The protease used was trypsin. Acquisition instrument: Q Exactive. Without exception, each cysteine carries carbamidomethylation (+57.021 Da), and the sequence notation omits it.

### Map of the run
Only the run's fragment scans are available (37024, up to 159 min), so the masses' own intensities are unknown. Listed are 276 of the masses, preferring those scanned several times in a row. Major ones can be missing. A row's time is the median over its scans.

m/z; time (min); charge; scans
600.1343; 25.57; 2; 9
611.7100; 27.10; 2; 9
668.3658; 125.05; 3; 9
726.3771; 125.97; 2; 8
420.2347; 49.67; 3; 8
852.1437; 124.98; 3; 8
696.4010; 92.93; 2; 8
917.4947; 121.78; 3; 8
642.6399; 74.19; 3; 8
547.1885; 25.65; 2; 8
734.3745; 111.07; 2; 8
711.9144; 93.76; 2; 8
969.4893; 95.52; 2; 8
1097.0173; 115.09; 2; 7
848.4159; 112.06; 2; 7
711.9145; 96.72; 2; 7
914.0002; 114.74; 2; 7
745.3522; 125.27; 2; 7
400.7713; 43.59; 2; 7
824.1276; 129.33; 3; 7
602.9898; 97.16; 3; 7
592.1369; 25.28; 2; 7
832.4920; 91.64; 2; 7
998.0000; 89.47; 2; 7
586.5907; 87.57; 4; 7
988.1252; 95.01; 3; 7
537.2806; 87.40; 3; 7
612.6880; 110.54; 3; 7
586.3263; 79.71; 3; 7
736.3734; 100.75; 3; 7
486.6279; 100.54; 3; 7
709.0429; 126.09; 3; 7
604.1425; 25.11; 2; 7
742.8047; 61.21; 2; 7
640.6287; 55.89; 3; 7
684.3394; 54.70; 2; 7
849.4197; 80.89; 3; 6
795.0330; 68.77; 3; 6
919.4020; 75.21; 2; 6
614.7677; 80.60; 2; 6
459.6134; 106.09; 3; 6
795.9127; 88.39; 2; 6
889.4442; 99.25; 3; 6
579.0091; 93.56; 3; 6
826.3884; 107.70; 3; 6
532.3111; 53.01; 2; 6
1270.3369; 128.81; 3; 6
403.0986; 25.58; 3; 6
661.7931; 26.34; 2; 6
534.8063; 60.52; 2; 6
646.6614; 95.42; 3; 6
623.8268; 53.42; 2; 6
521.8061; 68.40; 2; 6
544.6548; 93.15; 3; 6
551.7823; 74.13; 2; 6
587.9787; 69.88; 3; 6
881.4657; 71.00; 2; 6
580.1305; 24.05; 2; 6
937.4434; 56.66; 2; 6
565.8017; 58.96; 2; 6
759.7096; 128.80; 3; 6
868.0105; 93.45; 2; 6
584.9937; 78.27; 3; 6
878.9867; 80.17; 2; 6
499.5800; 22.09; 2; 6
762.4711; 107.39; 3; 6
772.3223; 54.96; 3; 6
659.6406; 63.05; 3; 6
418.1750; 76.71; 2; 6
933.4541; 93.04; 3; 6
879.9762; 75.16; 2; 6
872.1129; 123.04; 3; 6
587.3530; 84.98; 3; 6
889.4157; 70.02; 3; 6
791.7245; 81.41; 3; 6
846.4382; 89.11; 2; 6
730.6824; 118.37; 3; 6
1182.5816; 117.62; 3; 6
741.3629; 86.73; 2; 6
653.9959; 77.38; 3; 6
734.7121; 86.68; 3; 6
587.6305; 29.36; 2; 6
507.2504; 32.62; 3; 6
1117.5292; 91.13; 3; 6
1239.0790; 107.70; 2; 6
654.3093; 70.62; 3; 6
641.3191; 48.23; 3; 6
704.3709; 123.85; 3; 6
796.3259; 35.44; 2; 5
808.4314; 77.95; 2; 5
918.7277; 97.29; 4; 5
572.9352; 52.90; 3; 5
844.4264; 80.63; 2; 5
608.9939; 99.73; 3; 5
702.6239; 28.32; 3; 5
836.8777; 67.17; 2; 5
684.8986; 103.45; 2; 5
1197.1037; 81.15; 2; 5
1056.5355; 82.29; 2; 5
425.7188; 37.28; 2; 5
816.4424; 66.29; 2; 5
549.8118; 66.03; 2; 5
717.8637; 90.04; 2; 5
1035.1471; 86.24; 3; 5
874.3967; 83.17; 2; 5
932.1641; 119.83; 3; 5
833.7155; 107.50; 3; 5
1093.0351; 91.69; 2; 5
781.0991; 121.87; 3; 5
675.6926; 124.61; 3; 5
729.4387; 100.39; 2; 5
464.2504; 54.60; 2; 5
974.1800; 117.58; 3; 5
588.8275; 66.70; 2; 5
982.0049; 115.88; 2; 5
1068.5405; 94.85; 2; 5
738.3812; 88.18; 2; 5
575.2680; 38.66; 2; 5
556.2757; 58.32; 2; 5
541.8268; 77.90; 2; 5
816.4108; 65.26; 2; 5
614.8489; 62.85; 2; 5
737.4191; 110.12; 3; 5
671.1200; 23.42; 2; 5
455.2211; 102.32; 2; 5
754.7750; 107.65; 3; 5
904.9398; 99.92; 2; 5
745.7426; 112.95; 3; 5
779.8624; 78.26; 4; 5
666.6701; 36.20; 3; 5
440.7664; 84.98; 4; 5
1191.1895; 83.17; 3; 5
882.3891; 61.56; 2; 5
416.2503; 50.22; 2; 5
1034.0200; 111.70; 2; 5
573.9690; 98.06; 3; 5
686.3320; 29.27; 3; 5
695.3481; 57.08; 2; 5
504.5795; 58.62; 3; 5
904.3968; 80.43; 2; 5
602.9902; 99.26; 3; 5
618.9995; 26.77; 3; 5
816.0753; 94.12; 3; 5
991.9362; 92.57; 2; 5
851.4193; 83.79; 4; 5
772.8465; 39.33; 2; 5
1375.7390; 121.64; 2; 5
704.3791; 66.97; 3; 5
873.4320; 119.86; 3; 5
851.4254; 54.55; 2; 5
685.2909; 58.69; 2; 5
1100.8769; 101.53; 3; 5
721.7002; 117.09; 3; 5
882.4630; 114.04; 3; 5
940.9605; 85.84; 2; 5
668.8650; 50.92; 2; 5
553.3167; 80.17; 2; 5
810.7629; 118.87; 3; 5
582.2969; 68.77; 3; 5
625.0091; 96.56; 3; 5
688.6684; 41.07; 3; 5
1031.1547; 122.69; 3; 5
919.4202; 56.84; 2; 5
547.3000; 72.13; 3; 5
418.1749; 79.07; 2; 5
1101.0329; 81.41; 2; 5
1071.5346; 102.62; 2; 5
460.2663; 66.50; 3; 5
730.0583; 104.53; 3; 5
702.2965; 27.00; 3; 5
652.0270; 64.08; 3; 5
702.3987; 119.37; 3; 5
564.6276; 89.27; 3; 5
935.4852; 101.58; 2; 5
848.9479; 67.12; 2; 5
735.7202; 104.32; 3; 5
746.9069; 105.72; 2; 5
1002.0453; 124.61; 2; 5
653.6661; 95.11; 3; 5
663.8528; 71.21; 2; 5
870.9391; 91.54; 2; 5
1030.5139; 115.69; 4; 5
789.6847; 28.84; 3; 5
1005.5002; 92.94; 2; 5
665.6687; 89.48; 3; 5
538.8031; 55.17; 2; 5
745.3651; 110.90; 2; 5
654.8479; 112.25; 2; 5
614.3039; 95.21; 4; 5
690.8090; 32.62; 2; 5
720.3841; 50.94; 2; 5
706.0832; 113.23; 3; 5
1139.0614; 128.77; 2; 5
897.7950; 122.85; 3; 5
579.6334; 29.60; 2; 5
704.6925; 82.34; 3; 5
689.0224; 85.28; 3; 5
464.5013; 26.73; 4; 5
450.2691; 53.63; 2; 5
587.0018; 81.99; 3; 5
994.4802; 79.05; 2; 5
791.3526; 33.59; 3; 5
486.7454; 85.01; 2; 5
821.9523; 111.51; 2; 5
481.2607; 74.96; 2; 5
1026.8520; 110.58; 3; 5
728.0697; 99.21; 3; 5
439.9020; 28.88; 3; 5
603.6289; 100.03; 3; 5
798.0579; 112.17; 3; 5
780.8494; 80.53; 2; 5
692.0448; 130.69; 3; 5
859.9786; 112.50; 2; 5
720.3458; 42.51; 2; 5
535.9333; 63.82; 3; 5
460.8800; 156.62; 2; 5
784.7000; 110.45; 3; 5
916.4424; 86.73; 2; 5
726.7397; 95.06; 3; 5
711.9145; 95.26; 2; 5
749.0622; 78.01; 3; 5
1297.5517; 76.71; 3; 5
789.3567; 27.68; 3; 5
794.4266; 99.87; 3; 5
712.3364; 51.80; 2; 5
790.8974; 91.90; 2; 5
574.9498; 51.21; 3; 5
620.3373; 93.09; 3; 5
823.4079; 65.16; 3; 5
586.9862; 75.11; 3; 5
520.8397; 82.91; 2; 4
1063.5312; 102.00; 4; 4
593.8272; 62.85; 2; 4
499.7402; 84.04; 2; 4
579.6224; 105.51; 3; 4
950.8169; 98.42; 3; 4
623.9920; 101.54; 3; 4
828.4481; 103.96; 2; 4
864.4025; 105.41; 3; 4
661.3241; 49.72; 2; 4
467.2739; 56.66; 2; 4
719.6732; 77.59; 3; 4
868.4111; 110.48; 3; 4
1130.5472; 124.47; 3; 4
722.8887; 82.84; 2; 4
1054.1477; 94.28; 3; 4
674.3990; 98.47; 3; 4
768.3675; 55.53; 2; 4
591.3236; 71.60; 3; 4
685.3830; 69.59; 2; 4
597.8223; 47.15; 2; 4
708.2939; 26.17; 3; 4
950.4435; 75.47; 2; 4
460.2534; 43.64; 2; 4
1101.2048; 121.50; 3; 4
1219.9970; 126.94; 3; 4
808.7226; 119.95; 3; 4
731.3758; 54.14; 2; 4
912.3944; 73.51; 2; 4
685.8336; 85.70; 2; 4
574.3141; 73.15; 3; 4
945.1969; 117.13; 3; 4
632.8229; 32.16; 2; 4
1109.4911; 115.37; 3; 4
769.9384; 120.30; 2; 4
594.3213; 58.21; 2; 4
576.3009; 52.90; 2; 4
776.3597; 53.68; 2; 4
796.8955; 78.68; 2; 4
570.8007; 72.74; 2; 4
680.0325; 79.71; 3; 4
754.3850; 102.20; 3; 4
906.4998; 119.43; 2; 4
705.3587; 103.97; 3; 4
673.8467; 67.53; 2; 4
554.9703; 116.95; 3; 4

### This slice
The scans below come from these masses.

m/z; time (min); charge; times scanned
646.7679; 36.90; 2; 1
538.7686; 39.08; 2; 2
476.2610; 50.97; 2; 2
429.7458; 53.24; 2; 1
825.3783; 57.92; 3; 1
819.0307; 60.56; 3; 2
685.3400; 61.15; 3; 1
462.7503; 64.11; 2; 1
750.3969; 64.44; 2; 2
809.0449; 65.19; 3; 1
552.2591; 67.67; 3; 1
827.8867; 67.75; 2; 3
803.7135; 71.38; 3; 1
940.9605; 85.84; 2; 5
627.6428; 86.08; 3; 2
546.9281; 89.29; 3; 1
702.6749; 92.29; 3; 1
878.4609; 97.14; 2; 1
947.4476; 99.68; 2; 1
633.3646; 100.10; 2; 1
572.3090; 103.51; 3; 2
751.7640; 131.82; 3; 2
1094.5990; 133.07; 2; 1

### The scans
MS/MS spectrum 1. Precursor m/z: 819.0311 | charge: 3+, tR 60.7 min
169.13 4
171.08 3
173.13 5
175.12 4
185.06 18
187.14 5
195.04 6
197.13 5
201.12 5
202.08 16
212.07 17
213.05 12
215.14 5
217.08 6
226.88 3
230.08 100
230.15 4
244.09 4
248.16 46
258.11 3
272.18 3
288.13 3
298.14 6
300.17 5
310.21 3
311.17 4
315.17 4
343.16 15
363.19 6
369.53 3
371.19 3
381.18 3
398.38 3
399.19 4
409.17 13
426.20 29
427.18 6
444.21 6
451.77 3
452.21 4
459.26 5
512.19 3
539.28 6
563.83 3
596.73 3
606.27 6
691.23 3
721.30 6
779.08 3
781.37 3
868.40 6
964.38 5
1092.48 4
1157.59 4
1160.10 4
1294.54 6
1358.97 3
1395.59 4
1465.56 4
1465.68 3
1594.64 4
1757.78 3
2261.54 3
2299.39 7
Shortlist:
1. DNLTLWTSETSDKNEDNEDTK (99%)
Ions assigned: y2 248.16, y3 363.19, y5 606.27, y6 721.30, y8 964.38, y9 1092.48, y11 1294.54, y12 1395.59, b2 230.08, b3 343.16, b4 444.21, y2-H2O 230.15, y14-NH3 1594.64, b2-H2O 212.07, b2-NH3 213.05, b4-H2O 426.20, b4-NH3 427.18, b5-H2O 539.28, a2 202.08, a3 315.17, internal LT-CO 187.14, internal LT-H2O 197.13, internal LT 215.14, internal SE 217.08, internal NE 244.09, internal LW-CO 272.18, internal WT 288.13, internal LW 300.17

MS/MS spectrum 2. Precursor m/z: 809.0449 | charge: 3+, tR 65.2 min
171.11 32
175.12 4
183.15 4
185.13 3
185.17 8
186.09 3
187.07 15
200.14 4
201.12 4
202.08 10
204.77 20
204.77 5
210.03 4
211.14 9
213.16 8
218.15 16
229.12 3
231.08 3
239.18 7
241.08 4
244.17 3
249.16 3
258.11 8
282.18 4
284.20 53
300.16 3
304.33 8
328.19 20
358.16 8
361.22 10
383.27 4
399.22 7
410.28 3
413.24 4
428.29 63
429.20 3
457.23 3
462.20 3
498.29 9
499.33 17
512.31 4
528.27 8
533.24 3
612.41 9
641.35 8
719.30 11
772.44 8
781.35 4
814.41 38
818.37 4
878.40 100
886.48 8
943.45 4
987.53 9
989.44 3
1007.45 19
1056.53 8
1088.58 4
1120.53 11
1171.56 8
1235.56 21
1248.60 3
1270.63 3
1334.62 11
Shortlist:
1. DAATM[Oxidation]NVVSNASCTTNCLAPLAK (99%)
Ions assigned: y2 218.15, y4 428.29, y5 499.33, y6 612.41, y7 772.44, y8 886.48, y9 987.53, y10 1088.58, y11 1248.60, b2 187.07, b3 258.11, b7 719.30, b8 818.37, y2-H2O 200.14, y2-NH3 201.12, y4-H2O 410.28, internal LAP 282.18, internal TM[Oxidation]NV 462.20

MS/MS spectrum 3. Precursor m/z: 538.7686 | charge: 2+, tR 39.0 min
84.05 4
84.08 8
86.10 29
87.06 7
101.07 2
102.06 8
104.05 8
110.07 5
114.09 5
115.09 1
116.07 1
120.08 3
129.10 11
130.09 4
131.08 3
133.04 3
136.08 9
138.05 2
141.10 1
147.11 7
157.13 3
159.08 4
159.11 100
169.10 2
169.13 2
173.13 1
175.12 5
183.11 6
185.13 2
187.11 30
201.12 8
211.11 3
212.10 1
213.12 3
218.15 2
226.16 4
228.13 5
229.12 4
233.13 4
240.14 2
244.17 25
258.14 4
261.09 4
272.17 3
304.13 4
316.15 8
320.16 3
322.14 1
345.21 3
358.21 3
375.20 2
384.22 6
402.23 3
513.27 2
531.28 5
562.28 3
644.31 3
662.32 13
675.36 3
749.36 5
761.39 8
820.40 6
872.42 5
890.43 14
Shortlist:
1. SVEVMEGTPK (99%)
Ions assigned: y1 147.11, y2 244.17, y3 345.21, y4 402.23, y5 531.28, y6 662.32, y7 761.39, y8 890.43, b2 187.11, b3 316.15, y1-H2O 129.10, y1-NH3 130.09, y2-H2O 226.16, y4-H2O 384.22, y5-H2O 513.27, y6-H2O 644.31, y8-H2O 872.42, b2-H2O 169.10, a2 159.11, internal GT-CO 131.08, internal GT 159.08, internal VE-CO 201.12, internal VE-H2O 211.11, internal VE 229.12, internal ME 261.09, Imm-E-H2O 84.05, Imm-K-NH3 84.08, Imm-E 102.06, Imm-M 104.05

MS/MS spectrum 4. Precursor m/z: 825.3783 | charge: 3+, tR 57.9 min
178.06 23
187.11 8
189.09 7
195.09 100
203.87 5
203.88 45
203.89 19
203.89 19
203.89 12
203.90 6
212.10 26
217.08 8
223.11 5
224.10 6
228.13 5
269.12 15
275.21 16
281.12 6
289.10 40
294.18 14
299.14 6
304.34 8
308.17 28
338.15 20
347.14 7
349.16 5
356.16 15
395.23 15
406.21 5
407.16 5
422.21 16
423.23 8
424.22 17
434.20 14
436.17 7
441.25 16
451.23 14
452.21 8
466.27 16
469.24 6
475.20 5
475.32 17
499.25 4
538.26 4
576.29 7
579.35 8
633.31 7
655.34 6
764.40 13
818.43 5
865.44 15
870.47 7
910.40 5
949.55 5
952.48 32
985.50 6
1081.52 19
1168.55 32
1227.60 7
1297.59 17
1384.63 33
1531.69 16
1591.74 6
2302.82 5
Shortlist:
1. GPNSLSVCQFSESESTCESLKK (99%)
Ions assigned: y2 275.21, y4 475.32, y6 764.40, y7 865.44, y8 952.48, y9 1081.52, y10 1168.55, y11 1297.59, y12 1384.63, y13 1531.69, y15++ 910.40, b3 269.12, b4 356.16, b5 469.24, b7 655.34, y7-H2O++ 424.22, b4-H2O 338.15, b5-H2O 451.23, b5-NH3 452.21, b6-H2O 538.26, a5 441.25, internal PNS-H2O 281.12, internal PNS 299.14, internal SVC 347.14, internal CQF 436.17, internal SVCQ 475.20, internal PNSLS 499.25

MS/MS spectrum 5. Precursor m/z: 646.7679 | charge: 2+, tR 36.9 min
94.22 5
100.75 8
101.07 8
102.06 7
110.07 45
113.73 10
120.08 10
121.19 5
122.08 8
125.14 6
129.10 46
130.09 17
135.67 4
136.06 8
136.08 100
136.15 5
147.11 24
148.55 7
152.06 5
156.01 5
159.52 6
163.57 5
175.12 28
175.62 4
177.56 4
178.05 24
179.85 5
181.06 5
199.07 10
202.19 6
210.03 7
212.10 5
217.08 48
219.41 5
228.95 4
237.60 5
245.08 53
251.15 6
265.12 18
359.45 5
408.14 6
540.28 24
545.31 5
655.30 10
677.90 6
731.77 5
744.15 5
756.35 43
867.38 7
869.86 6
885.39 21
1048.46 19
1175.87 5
Shortlist:
1. DEYETDTTYR (99%)
Ions assigned: y1 175.12, y4 540.28, y5 655.30, y6 756.35, y7 885.39, y8 1048.46, b2 245.08, b3 408.14, y7-H2O 867.38, a2 217.08, internal TY 265.12, Imm-E 102.06, Imm-Y 136.08

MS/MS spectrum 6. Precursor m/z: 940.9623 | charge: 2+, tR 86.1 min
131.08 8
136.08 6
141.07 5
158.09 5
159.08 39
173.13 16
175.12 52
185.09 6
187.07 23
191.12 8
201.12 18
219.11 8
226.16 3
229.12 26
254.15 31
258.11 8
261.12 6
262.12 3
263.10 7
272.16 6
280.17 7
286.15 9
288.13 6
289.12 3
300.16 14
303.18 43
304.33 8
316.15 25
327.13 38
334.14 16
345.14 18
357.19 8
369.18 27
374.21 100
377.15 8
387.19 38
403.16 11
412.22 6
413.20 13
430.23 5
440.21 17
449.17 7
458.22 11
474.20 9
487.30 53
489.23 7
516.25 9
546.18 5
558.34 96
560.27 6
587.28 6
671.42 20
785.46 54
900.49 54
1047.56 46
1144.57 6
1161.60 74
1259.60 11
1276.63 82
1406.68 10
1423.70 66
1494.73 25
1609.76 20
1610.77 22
Shortlist:
1. ASIDAFDNFDNIALAQR (99%)
Ions assigned: y1 175.12, y2 303.18, y3 374.21, y4 487.30, y5 558.34, y6 671.42, y7 785.46, y8 900.49, y9 1047.56, y10 1161.60, y11 1276.63, y12 1423.70, y13 1494.73, y14 1609.76, b2 159.08, b3 272.16, b4 387.19, b5 458.22, y1-NH3 158.09, y2-NH3 286.15, y3-NH3 357.19, y10-NH3 1144.57, y11-NH3 1259.60, y12-NH3 1406.68, b2-H2O 141.07, b3-H2O 254.15, b4-H2O 369.18, b5-H2O 440.21, b6-H2O 587.28, a2 131.08, a5 430.23, internal SI-CO 173.13, internal DA 187.07, internal AF-CO 191.12, internal SI 201.12, internal AF 219.11, internal ID 229.12, internal NF 262.12, internal FD 263.10, internal IDA 300.16, internal SID 316.15, internal DAF 334.14, internal FDN 377.15, internal DAFD 449.17, y14 13C 1610.77

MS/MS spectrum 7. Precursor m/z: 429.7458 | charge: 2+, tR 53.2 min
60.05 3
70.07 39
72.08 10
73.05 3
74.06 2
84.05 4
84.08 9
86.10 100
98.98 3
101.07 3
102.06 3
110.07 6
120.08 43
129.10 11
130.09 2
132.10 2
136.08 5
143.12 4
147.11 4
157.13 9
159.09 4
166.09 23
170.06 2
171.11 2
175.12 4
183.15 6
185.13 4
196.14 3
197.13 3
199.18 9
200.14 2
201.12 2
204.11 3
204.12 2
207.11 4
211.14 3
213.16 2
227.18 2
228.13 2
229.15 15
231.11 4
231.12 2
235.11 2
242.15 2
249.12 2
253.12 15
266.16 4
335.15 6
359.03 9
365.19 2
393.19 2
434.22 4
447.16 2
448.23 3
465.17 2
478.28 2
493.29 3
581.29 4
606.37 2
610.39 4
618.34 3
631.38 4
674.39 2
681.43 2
Shortlist:
1. KHNLISF (25%)
Ions assigned: y1 166.09, y2 253.12, b2 266.16, b4 493.29, b5 606.37, y2-H2O 235.11, internal LI-CO 199.18, internal NL-CO 200.14, internal IS 201.12, internal LI 227.18, internal NL 228.13, internal HNL 365.19, internal HNLI 478.28, Imm-S 60.05, Imm-K-NH3 84.08, Imm-L/I 86.10, Imm-H 110.07, Imm-F 120.08

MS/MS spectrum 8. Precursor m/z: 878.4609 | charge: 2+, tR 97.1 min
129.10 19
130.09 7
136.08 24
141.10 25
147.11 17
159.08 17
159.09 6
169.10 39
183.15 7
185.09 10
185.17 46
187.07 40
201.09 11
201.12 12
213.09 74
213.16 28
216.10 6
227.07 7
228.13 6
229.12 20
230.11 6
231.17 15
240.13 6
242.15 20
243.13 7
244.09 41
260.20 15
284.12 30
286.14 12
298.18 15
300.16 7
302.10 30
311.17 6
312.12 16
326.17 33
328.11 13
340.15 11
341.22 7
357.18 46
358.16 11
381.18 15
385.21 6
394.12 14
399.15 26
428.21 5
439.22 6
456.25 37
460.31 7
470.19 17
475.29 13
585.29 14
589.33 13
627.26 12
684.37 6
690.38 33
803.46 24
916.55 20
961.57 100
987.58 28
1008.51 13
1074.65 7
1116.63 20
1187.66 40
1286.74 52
Shortlist:
1. DADPAPDIPFSGLSILK (99%)
Ions assigned: y1 147.11, y2 260.20, y4 460.31, y9 961.57, y10 1074.65, y12 1286.74, b2 187.07, b3 302.10, b4 399.15, b5 470.19, y1-H2O 129.10, y1-NH3 130.09, a2 159.08, internal ADP 284.12, internal PDI 326.17, internal DPAP 381.18

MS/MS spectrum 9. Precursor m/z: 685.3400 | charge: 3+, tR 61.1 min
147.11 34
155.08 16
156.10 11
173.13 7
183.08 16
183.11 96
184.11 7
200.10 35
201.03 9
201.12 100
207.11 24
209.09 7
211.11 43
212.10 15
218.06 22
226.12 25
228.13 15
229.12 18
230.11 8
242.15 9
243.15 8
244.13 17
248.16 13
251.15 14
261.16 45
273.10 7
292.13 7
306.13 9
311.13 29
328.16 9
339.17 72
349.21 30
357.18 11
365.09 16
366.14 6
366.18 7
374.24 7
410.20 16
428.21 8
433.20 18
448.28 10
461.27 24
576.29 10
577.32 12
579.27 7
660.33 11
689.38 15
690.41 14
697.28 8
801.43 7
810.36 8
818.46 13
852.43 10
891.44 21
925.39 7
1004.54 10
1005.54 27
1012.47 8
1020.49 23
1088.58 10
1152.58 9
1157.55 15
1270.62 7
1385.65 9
Shortlist:
1. EVQAQIDLHESDIDSLNK (99%)
Ions assigned: y1 147.11, y2 261.16, y3 374.24, y4 461.27, y5 576.29, y6 689.38, y8 891.44, y9 1020.49, y10 1157.55, y10++ 579.27, y11 1270.62, y12 1385.65, b2 229.12, b3 357.18, b4 428.21, y2-H2O 243.15, y2-NH3 244.13, b2-H2O 211.11, b3-H2O 339.17, b4-H2O 410.20, a2 201.12, internal QA 200.10, internal VQ 228.13, internal QI 242.15, internal LH 251.15, internal QAQ 328.16, internal DLH 366.18
Probable second peptide in the scan: GCM[Oxidation]WQLEVTTK, 2+, precursor 684.82. Ions: b2 218.06, y2 248.16, y3 349.21, b3 365.09, y4 448.28, y5 577.32, y6 690.41, y7 818.46, y8 1004.54

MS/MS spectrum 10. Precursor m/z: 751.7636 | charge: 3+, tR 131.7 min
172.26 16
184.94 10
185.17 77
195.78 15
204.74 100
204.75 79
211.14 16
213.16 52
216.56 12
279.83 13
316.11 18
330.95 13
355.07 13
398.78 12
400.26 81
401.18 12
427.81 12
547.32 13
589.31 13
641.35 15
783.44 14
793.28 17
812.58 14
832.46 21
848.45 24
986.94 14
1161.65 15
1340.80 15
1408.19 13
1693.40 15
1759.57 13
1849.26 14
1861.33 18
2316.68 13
Shortlist:
1. LVAEDIPLLQSLLSDVFPGVK (90%)
Ions assigned: y4 400.26, y5 547.32, y8 848.45, y11 1161.65, b2 213.16, b6 641.35, a2 185.17, internal AED 316.11

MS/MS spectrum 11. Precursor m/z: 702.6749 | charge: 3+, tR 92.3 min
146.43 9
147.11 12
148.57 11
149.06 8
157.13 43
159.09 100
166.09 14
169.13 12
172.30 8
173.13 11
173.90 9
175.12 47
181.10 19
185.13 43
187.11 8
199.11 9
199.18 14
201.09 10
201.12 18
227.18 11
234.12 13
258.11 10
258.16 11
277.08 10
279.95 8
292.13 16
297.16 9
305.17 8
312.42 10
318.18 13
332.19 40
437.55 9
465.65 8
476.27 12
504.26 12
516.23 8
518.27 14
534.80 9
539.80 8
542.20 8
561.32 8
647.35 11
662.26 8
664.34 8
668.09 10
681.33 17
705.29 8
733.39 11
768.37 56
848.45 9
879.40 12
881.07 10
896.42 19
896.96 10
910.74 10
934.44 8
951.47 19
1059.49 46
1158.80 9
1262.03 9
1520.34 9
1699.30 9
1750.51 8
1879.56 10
Shortlist:
1. LGFWVSSNGVYQSYWGGAK (99%)
Ions assigned: y1 147.11, y4 332.19, y5 518.27, y6 681.33, y7 768.37, y8 896.42, y9 1059.49, b3 318.18, b4 504.26, y2-NH3 201.12, y8-NH3 879.40, a4 476.27, Imm-W 159.09

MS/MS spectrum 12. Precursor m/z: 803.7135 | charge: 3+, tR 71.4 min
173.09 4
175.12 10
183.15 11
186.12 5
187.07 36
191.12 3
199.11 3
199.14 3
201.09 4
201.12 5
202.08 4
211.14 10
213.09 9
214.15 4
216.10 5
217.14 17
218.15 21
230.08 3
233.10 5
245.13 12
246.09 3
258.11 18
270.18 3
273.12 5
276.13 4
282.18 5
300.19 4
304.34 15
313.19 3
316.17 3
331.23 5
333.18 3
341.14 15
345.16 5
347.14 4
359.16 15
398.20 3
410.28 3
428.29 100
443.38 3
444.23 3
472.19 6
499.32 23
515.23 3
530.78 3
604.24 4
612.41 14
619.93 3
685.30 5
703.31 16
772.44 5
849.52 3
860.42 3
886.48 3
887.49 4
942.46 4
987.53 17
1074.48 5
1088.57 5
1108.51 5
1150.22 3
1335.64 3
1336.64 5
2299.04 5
Against scan 2, this peptide measures about 15.99 Da lighter. The peaks in common include scan 2's y2, y4, y5, y6, y7, y8, y9 and y10. Moved by the same mass: that scan's b7 to 703.31.
Shortlist:
1. DAATMNVVSNASCTTNCLAPLAK (99%)
Ions assigned: y2 218.15, y3 331.23, y4 428.29, y5 499.32, y6 612.41, y7 772.44, y8 886.48, y9 987.53, y10 1088.57, y12 1335.64, b2 187.07, b3 258.11, b4 359.16, b6 604.24, b7 703.31, b11 1074.48, y2-NH3 201.12, y4-H2O 410.28, b4-H2O 341.14, b5-H2O 472.19, b7-H2O 685.30, internal AT 173.09, internal PL-CO 183.15, internal VV 199.14, internal SN 202.08, internal PL 211.14, internal TN 216.10, internal TM 233.10, internal MN 246.09, internal SNA 273.12, internal LAP 282.18, internal NVV 313.19, internal MNV 345.16, internal TMN 347.14, internal MNVV 444.23

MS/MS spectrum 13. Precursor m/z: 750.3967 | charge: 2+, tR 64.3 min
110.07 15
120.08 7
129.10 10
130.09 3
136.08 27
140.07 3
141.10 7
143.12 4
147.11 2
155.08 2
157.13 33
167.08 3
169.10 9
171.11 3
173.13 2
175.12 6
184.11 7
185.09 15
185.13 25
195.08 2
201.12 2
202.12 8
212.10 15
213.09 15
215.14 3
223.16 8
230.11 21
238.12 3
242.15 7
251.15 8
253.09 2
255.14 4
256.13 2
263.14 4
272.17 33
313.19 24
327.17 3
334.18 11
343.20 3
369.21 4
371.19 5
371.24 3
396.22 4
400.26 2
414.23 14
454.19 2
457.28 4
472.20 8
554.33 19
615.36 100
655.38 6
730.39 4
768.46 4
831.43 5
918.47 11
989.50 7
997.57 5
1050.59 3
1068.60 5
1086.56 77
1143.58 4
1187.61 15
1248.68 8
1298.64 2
Shortlist:
1. ALQTPASTDPFVPR (99%)
Ions assigned: y1 175.12, y2 272.17, y3 371.24, y5 615.36, y6 730.39, y7 831.43, y8 918.47, y9 989.50, y10 1086.56, y11 1187.61, b2 185.13, b3 313.19, b4 414.23, y2-NH3 255.14, y12-NH3 1298.64, b4-H2O 396.22, a2 157.13, internal PA-CO 141.10, internal PA 169.10, internal DP-CO 185.09, internal QT-CO 202.12, internal QT-H2O 212.10, internal DP 213.09, internal QT 230.11, internal PAS-H2O 238.12, internal LQ 242.15, internal PAS 256.13, internal QTP 327.17, internal LQT 343.20, internal PASTD 472.20, Imm-F 120.08

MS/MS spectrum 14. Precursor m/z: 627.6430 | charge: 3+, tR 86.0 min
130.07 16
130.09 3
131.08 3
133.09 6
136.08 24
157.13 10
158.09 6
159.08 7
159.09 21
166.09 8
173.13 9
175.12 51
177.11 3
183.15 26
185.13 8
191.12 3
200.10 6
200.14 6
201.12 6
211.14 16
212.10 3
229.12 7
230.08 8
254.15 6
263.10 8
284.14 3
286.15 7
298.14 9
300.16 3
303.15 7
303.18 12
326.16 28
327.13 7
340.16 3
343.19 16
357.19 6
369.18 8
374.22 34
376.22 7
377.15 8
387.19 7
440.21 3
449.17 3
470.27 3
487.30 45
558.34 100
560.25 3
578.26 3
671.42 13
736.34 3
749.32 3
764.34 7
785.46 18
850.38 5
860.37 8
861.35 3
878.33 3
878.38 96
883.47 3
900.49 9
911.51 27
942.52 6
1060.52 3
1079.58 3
The same neutral mass as scan 6, at another charge and at about the same time. Shared peaks include scan 6's y1, y2, y3, y4, y5, y6, y7 and y8.
Shortlist:
1. ASIDAFDNFDNIALAQR (99%)
Ions assigned: y1 175.12, y2 303.18, y3 374.22, y4 487.30, y5 558.34, y6 671.42, y7 785.46, y8 900.49, b2 159.08, b4 387.19, y1-NH3 158.09, y2-NH3 286.15, y3-NH3 357.19, y4-NH3 470.27, y8-NH3 883.47, b3-H2O 254.15, b4-H2O 369.18, b5-H2O 440.21, a2 131.08, internal IA-CO 157.13, internal SI-CO 173.13, internal IA 185.13, internal AQ 200.10, internal SI 201.12, internal ID 229.12, internal DN 230.08, internal FD 263.10, internal IDA 300.16, internal FDN 377.15, internal DAFD 449.17

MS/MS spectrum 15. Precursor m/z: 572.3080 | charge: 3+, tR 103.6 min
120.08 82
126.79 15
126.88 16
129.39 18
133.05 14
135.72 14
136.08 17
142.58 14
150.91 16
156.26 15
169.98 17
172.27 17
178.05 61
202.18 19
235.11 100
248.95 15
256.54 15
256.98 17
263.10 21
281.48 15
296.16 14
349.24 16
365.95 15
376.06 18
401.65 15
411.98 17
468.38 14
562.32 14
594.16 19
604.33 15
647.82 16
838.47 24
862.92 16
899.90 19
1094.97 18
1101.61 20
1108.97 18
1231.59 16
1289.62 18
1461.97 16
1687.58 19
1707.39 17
Shortlist: no peptide assigned

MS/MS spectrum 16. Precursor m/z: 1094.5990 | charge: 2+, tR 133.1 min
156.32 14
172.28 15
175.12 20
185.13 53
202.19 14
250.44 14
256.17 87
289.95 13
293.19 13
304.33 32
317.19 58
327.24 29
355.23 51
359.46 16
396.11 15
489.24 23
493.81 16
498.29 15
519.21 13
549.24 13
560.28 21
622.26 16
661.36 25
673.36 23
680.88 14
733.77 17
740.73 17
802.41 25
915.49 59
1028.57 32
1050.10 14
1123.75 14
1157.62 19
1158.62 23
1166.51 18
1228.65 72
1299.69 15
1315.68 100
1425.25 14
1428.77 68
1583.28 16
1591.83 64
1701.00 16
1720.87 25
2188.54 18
Shortlist: not identified

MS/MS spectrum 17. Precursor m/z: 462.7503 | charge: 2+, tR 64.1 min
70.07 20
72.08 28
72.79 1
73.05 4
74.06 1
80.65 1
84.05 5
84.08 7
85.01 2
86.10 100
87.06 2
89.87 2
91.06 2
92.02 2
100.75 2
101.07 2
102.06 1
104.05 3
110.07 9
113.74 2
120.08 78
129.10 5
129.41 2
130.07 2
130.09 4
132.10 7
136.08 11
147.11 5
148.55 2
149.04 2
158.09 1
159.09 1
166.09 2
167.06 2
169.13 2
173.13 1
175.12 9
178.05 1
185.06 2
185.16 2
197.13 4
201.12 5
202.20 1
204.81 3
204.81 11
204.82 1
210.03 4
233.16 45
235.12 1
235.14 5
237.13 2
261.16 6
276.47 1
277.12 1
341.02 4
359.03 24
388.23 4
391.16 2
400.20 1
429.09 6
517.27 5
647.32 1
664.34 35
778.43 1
Shortlist:
1. LFQQFNK (25%)
2. FIFENVR (15%)
The evidence is split between these peptides.
Ions assigned for the first candidate: y1 147.11, b2 261.16, b4 517.27, b5 664.34, y1-H2O 129.10, y1-NH3 130.09, b5-NH3 647.32, a2 233.16, Imm-Q-NH3 84.05, Imm-K-NH3 84.08, Imm-L/I 86.10, Imm-N 87.06, Imm-Q 101.07, Imm-F 120.08

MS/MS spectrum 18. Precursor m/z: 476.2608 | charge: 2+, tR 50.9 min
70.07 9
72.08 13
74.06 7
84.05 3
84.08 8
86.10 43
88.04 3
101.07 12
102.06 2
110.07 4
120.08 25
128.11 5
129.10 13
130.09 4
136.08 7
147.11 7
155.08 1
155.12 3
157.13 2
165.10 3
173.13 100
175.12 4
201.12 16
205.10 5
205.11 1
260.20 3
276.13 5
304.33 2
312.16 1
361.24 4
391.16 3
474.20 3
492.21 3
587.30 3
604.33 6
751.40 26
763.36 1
Shortlist:
1. TVFQDTLK (85%)
Ions assigned: y1 147.11, y2 260.20, y3 361.24, y5 604.33, y6 751.40, b2 201.12, y1-H2O 129.10, y1-NH3 130.09, y5-NH3 587.30, a1 74.06, a2 173.13, internal FQ 276.13, internal FQD 391.16, internal FQDT 492.21, Imm-V 72.08, Imm-Q-NH3 84.05, Imm-K-NH3 84.08, Imm-L/I 86.10, Imm-D 88.04, Imm-Q 101.07, Imm-F 120.08

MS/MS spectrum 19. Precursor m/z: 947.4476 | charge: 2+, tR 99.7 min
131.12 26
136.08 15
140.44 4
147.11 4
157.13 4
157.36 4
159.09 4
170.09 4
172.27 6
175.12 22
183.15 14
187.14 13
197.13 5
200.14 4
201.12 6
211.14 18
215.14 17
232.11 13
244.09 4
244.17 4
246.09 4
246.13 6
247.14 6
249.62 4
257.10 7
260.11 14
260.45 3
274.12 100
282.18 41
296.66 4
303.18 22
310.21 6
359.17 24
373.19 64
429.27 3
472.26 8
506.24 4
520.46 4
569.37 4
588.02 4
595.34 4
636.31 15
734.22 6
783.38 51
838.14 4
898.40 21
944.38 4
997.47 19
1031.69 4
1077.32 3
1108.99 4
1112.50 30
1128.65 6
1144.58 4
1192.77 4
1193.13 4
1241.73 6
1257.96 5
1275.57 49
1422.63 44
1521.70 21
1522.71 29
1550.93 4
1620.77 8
Shortlist:
1. LCVVFYDVDFGFEQR (99%)
Ions assigned: y1 175.12, y2 303.18, y5 636.31, y6 783.38, y7 898.40, y8 997.47, y9 1112.50, y10 1275.57, y11 1422.63, y12 1521.70, y13 1620.77, b2 274.12, b3 373.19, b4 472.26, a2 246.13, internal CV-CO 232.11, internal VF 247.14, internal CV 260.11, internal CVV 359.17, internal CVVF 506.24, Imm-Y 136.08, y12 13C 1522.71

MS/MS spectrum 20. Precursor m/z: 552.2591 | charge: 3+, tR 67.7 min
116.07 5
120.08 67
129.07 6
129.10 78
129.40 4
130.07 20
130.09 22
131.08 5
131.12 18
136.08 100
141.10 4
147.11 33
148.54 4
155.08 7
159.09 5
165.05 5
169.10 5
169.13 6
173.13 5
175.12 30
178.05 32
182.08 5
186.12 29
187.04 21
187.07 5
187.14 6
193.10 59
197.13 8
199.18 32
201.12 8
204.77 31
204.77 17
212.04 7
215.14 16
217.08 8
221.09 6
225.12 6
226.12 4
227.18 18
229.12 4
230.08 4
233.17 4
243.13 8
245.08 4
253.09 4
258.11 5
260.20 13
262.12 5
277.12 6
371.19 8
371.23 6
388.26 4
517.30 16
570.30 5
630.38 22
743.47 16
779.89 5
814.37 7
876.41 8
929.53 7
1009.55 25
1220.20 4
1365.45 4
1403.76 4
Shortlist:
1. GYNDEM[Oxidation]GELIEQLK (99%)
Ions assigned: y1 147.11, y2 260.20, y3 388.26, y4 517.30, y5 630.38, y6 743.47, y8 929.53, b2 221.09, y1-H2O 129.10, y1-NH3 130.09, y3-NH3 371.23, a2 193.10, internal IEQ 371.19, Imm-Y 136.08

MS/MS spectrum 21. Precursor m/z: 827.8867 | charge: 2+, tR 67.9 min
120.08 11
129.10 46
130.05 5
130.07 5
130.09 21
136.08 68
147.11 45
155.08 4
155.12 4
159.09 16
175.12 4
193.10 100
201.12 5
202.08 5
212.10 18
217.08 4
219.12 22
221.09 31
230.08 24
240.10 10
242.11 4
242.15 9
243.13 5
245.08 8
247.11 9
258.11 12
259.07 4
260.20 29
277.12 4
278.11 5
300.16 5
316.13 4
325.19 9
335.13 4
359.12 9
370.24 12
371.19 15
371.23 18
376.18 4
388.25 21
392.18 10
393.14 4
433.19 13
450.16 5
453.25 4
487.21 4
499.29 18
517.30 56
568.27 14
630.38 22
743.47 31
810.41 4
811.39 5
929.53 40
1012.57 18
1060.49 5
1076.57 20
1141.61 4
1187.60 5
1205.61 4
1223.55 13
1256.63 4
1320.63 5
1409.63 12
The same neutral mass as scan 20, in a different charge state and at about the same time. Shared peaks include that scan's b2, y1, y2, y3, y4, y5, y6 and y8.
Shortlist:
1. GYNDEM[Oxidation]GELIEQLK (99%)
Ions assigned: y1 147.11, y2 260.20, y3 388.25, y4 517.30, y5 630.38, y6 743.47, y8 929.53, y9 1076.57, y10 1205.61, y11 1320.63, b2 221.09, b3 335.13, b4 450.16, y1-H2O 129.10, y1-NH3 130.09, y3-H2O 370.24, y3-NH3 371.23, y4-H2O 499.29, y9-CH4SO 1012.57, y10-CH4SO 1141.61, y10-H2O 1187.60, y11-CH4SO 1256.63, a2 193.10, internal ND-CO 202.08, internal DE-CO 217.08, internal ND 230.08, internal EQ-H2O 240.10, internal QL 242.15, internal EL 243.13, internal DE 245.08, internal EQ 258.11, internal YN 278.11, internal GEL 300.16, internal NDE 359.12, internal IEQ 371.19, internal YND 393.14, Imm-Y 136.08

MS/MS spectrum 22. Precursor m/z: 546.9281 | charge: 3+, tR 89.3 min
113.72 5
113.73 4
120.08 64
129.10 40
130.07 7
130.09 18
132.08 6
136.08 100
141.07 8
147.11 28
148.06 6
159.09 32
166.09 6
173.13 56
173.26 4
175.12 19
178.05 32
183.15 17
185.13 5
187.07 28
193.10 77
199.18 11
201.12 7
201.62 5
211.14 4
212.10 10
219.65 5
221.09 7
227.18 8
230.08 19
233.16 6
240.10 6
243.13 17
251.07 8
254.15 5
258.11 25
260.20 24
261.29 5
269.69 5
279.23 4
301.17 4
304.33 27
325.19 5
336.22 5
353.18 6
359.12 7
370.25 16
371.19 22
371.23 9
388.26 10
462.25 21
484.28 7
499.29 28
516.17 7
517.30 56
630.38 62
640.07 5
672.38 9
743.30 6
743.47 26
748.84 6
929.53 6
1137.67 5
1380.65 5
Against scan 20, this peptide measures about 15.99 Da lighter. Shared peaks include scan 20's b2, y1, y2, y3, y4, y5, y6 and y8.
Shortlist:
1. GYNDEMGELIEQLK (99%)
Ions assigned: y1 147.11, y2 260.20, y3 388.26, y4 517.30, y5 630.38, y6 743.47, y8 929.53, b2 221.09, y1-H2O 129.10, y1-NH3 130.09, y3-H2O 370.25, y3-NH3 371.23, y4-H2O 499.29, a2 193.10, internal GE 187.07, internal LI-CO 199.18, internal LI 227.18, internal ND 230.08, internal EQ-H2O 240.10, internal EL 243.13, internal EQ 258.11, internal IEQ-H2O 353.18, internal NDE 359.12, internal IEQ 371.19, internal LIEQ 484.28, Imm-Y 136.08

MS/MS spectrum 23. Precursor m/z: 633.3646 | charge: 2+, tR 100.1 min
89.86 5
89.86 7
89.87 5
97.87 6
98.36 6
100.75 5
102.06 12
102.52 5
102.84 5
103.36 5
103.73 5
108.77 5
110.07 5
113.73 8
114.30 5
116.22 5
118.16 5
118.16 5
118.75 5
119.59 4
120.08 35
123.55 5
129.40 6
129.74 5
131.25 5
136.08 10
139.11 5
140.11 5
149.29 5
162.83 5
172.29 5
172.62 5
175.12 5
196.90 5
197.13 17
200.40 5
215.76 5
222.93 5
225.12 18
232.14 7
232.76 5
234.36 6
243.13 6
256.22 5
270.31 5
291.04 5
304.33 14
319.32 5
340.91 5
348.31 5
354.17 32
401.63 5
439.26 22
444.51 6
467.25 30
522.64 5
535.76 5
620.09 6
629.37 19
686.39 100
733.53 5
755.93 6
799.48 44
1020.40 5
Shortlist:
1. [Gln->pyro-Glu]-QLEILGGGGILGR (99%)
Ions assigned: y1 175.12, y2 232.14, y7 629.37, y8 686.39, y9 799.48, b2 225.12, b3 354.17, b4 467.25, a2 197.13, a4 439.26, internal LE 243.13, Imm-E 102.06

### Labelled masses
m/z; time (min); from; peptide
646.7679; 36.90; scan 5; DEYETDTTYR
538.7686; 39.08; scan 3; SVEVMEGTPK
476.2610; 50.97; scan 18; TVFQDTLK
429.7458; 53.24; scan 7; KHNLISF (only a guess)
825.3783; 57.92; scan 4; GPNSLSVCQFSESESTCESLKK
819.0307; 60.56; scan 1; DNLTLWTSETSDKNEDNEDTK
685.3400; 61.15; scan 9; EVQAQIDLHESDIDSLNK
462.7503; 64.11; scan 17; LFQQFNK (only a guess)
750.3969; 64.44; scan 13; ALQTPASTDPFVPR
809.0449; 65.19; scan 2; DAATM[Oxidation]NVVSNASCTTNCLAPLAK
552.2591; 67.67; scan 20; GYNDEM[Oxidation]GELIEQLK
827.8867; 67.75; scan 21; GYNDEM[Oxidation]GELIEQLK
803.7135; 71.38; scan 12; DAATMNVVSNASCTTNCLAPLAK
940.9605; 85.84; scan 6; ASIDAFDNFDNIALAQR
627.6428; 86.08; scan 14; ASIDAFDNFDNIALAQR
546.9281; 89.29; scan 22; GYNDEMGELIEQLK
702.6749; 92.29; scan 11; LGFWVSSNGVYQSYWGGAK
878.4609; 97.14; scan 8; DADPAPDIPFSGLSILK
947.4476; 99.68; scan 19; LCVVFYDVDFGFEQR
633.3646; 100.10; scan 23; [Gln->pyro-Glu]-QLEILGGGGILGR
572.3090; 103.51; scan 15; unassigned
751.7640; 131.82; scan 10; LVAEDIPLLQSLLSDVFPGVK
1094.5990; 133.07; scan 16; unassigned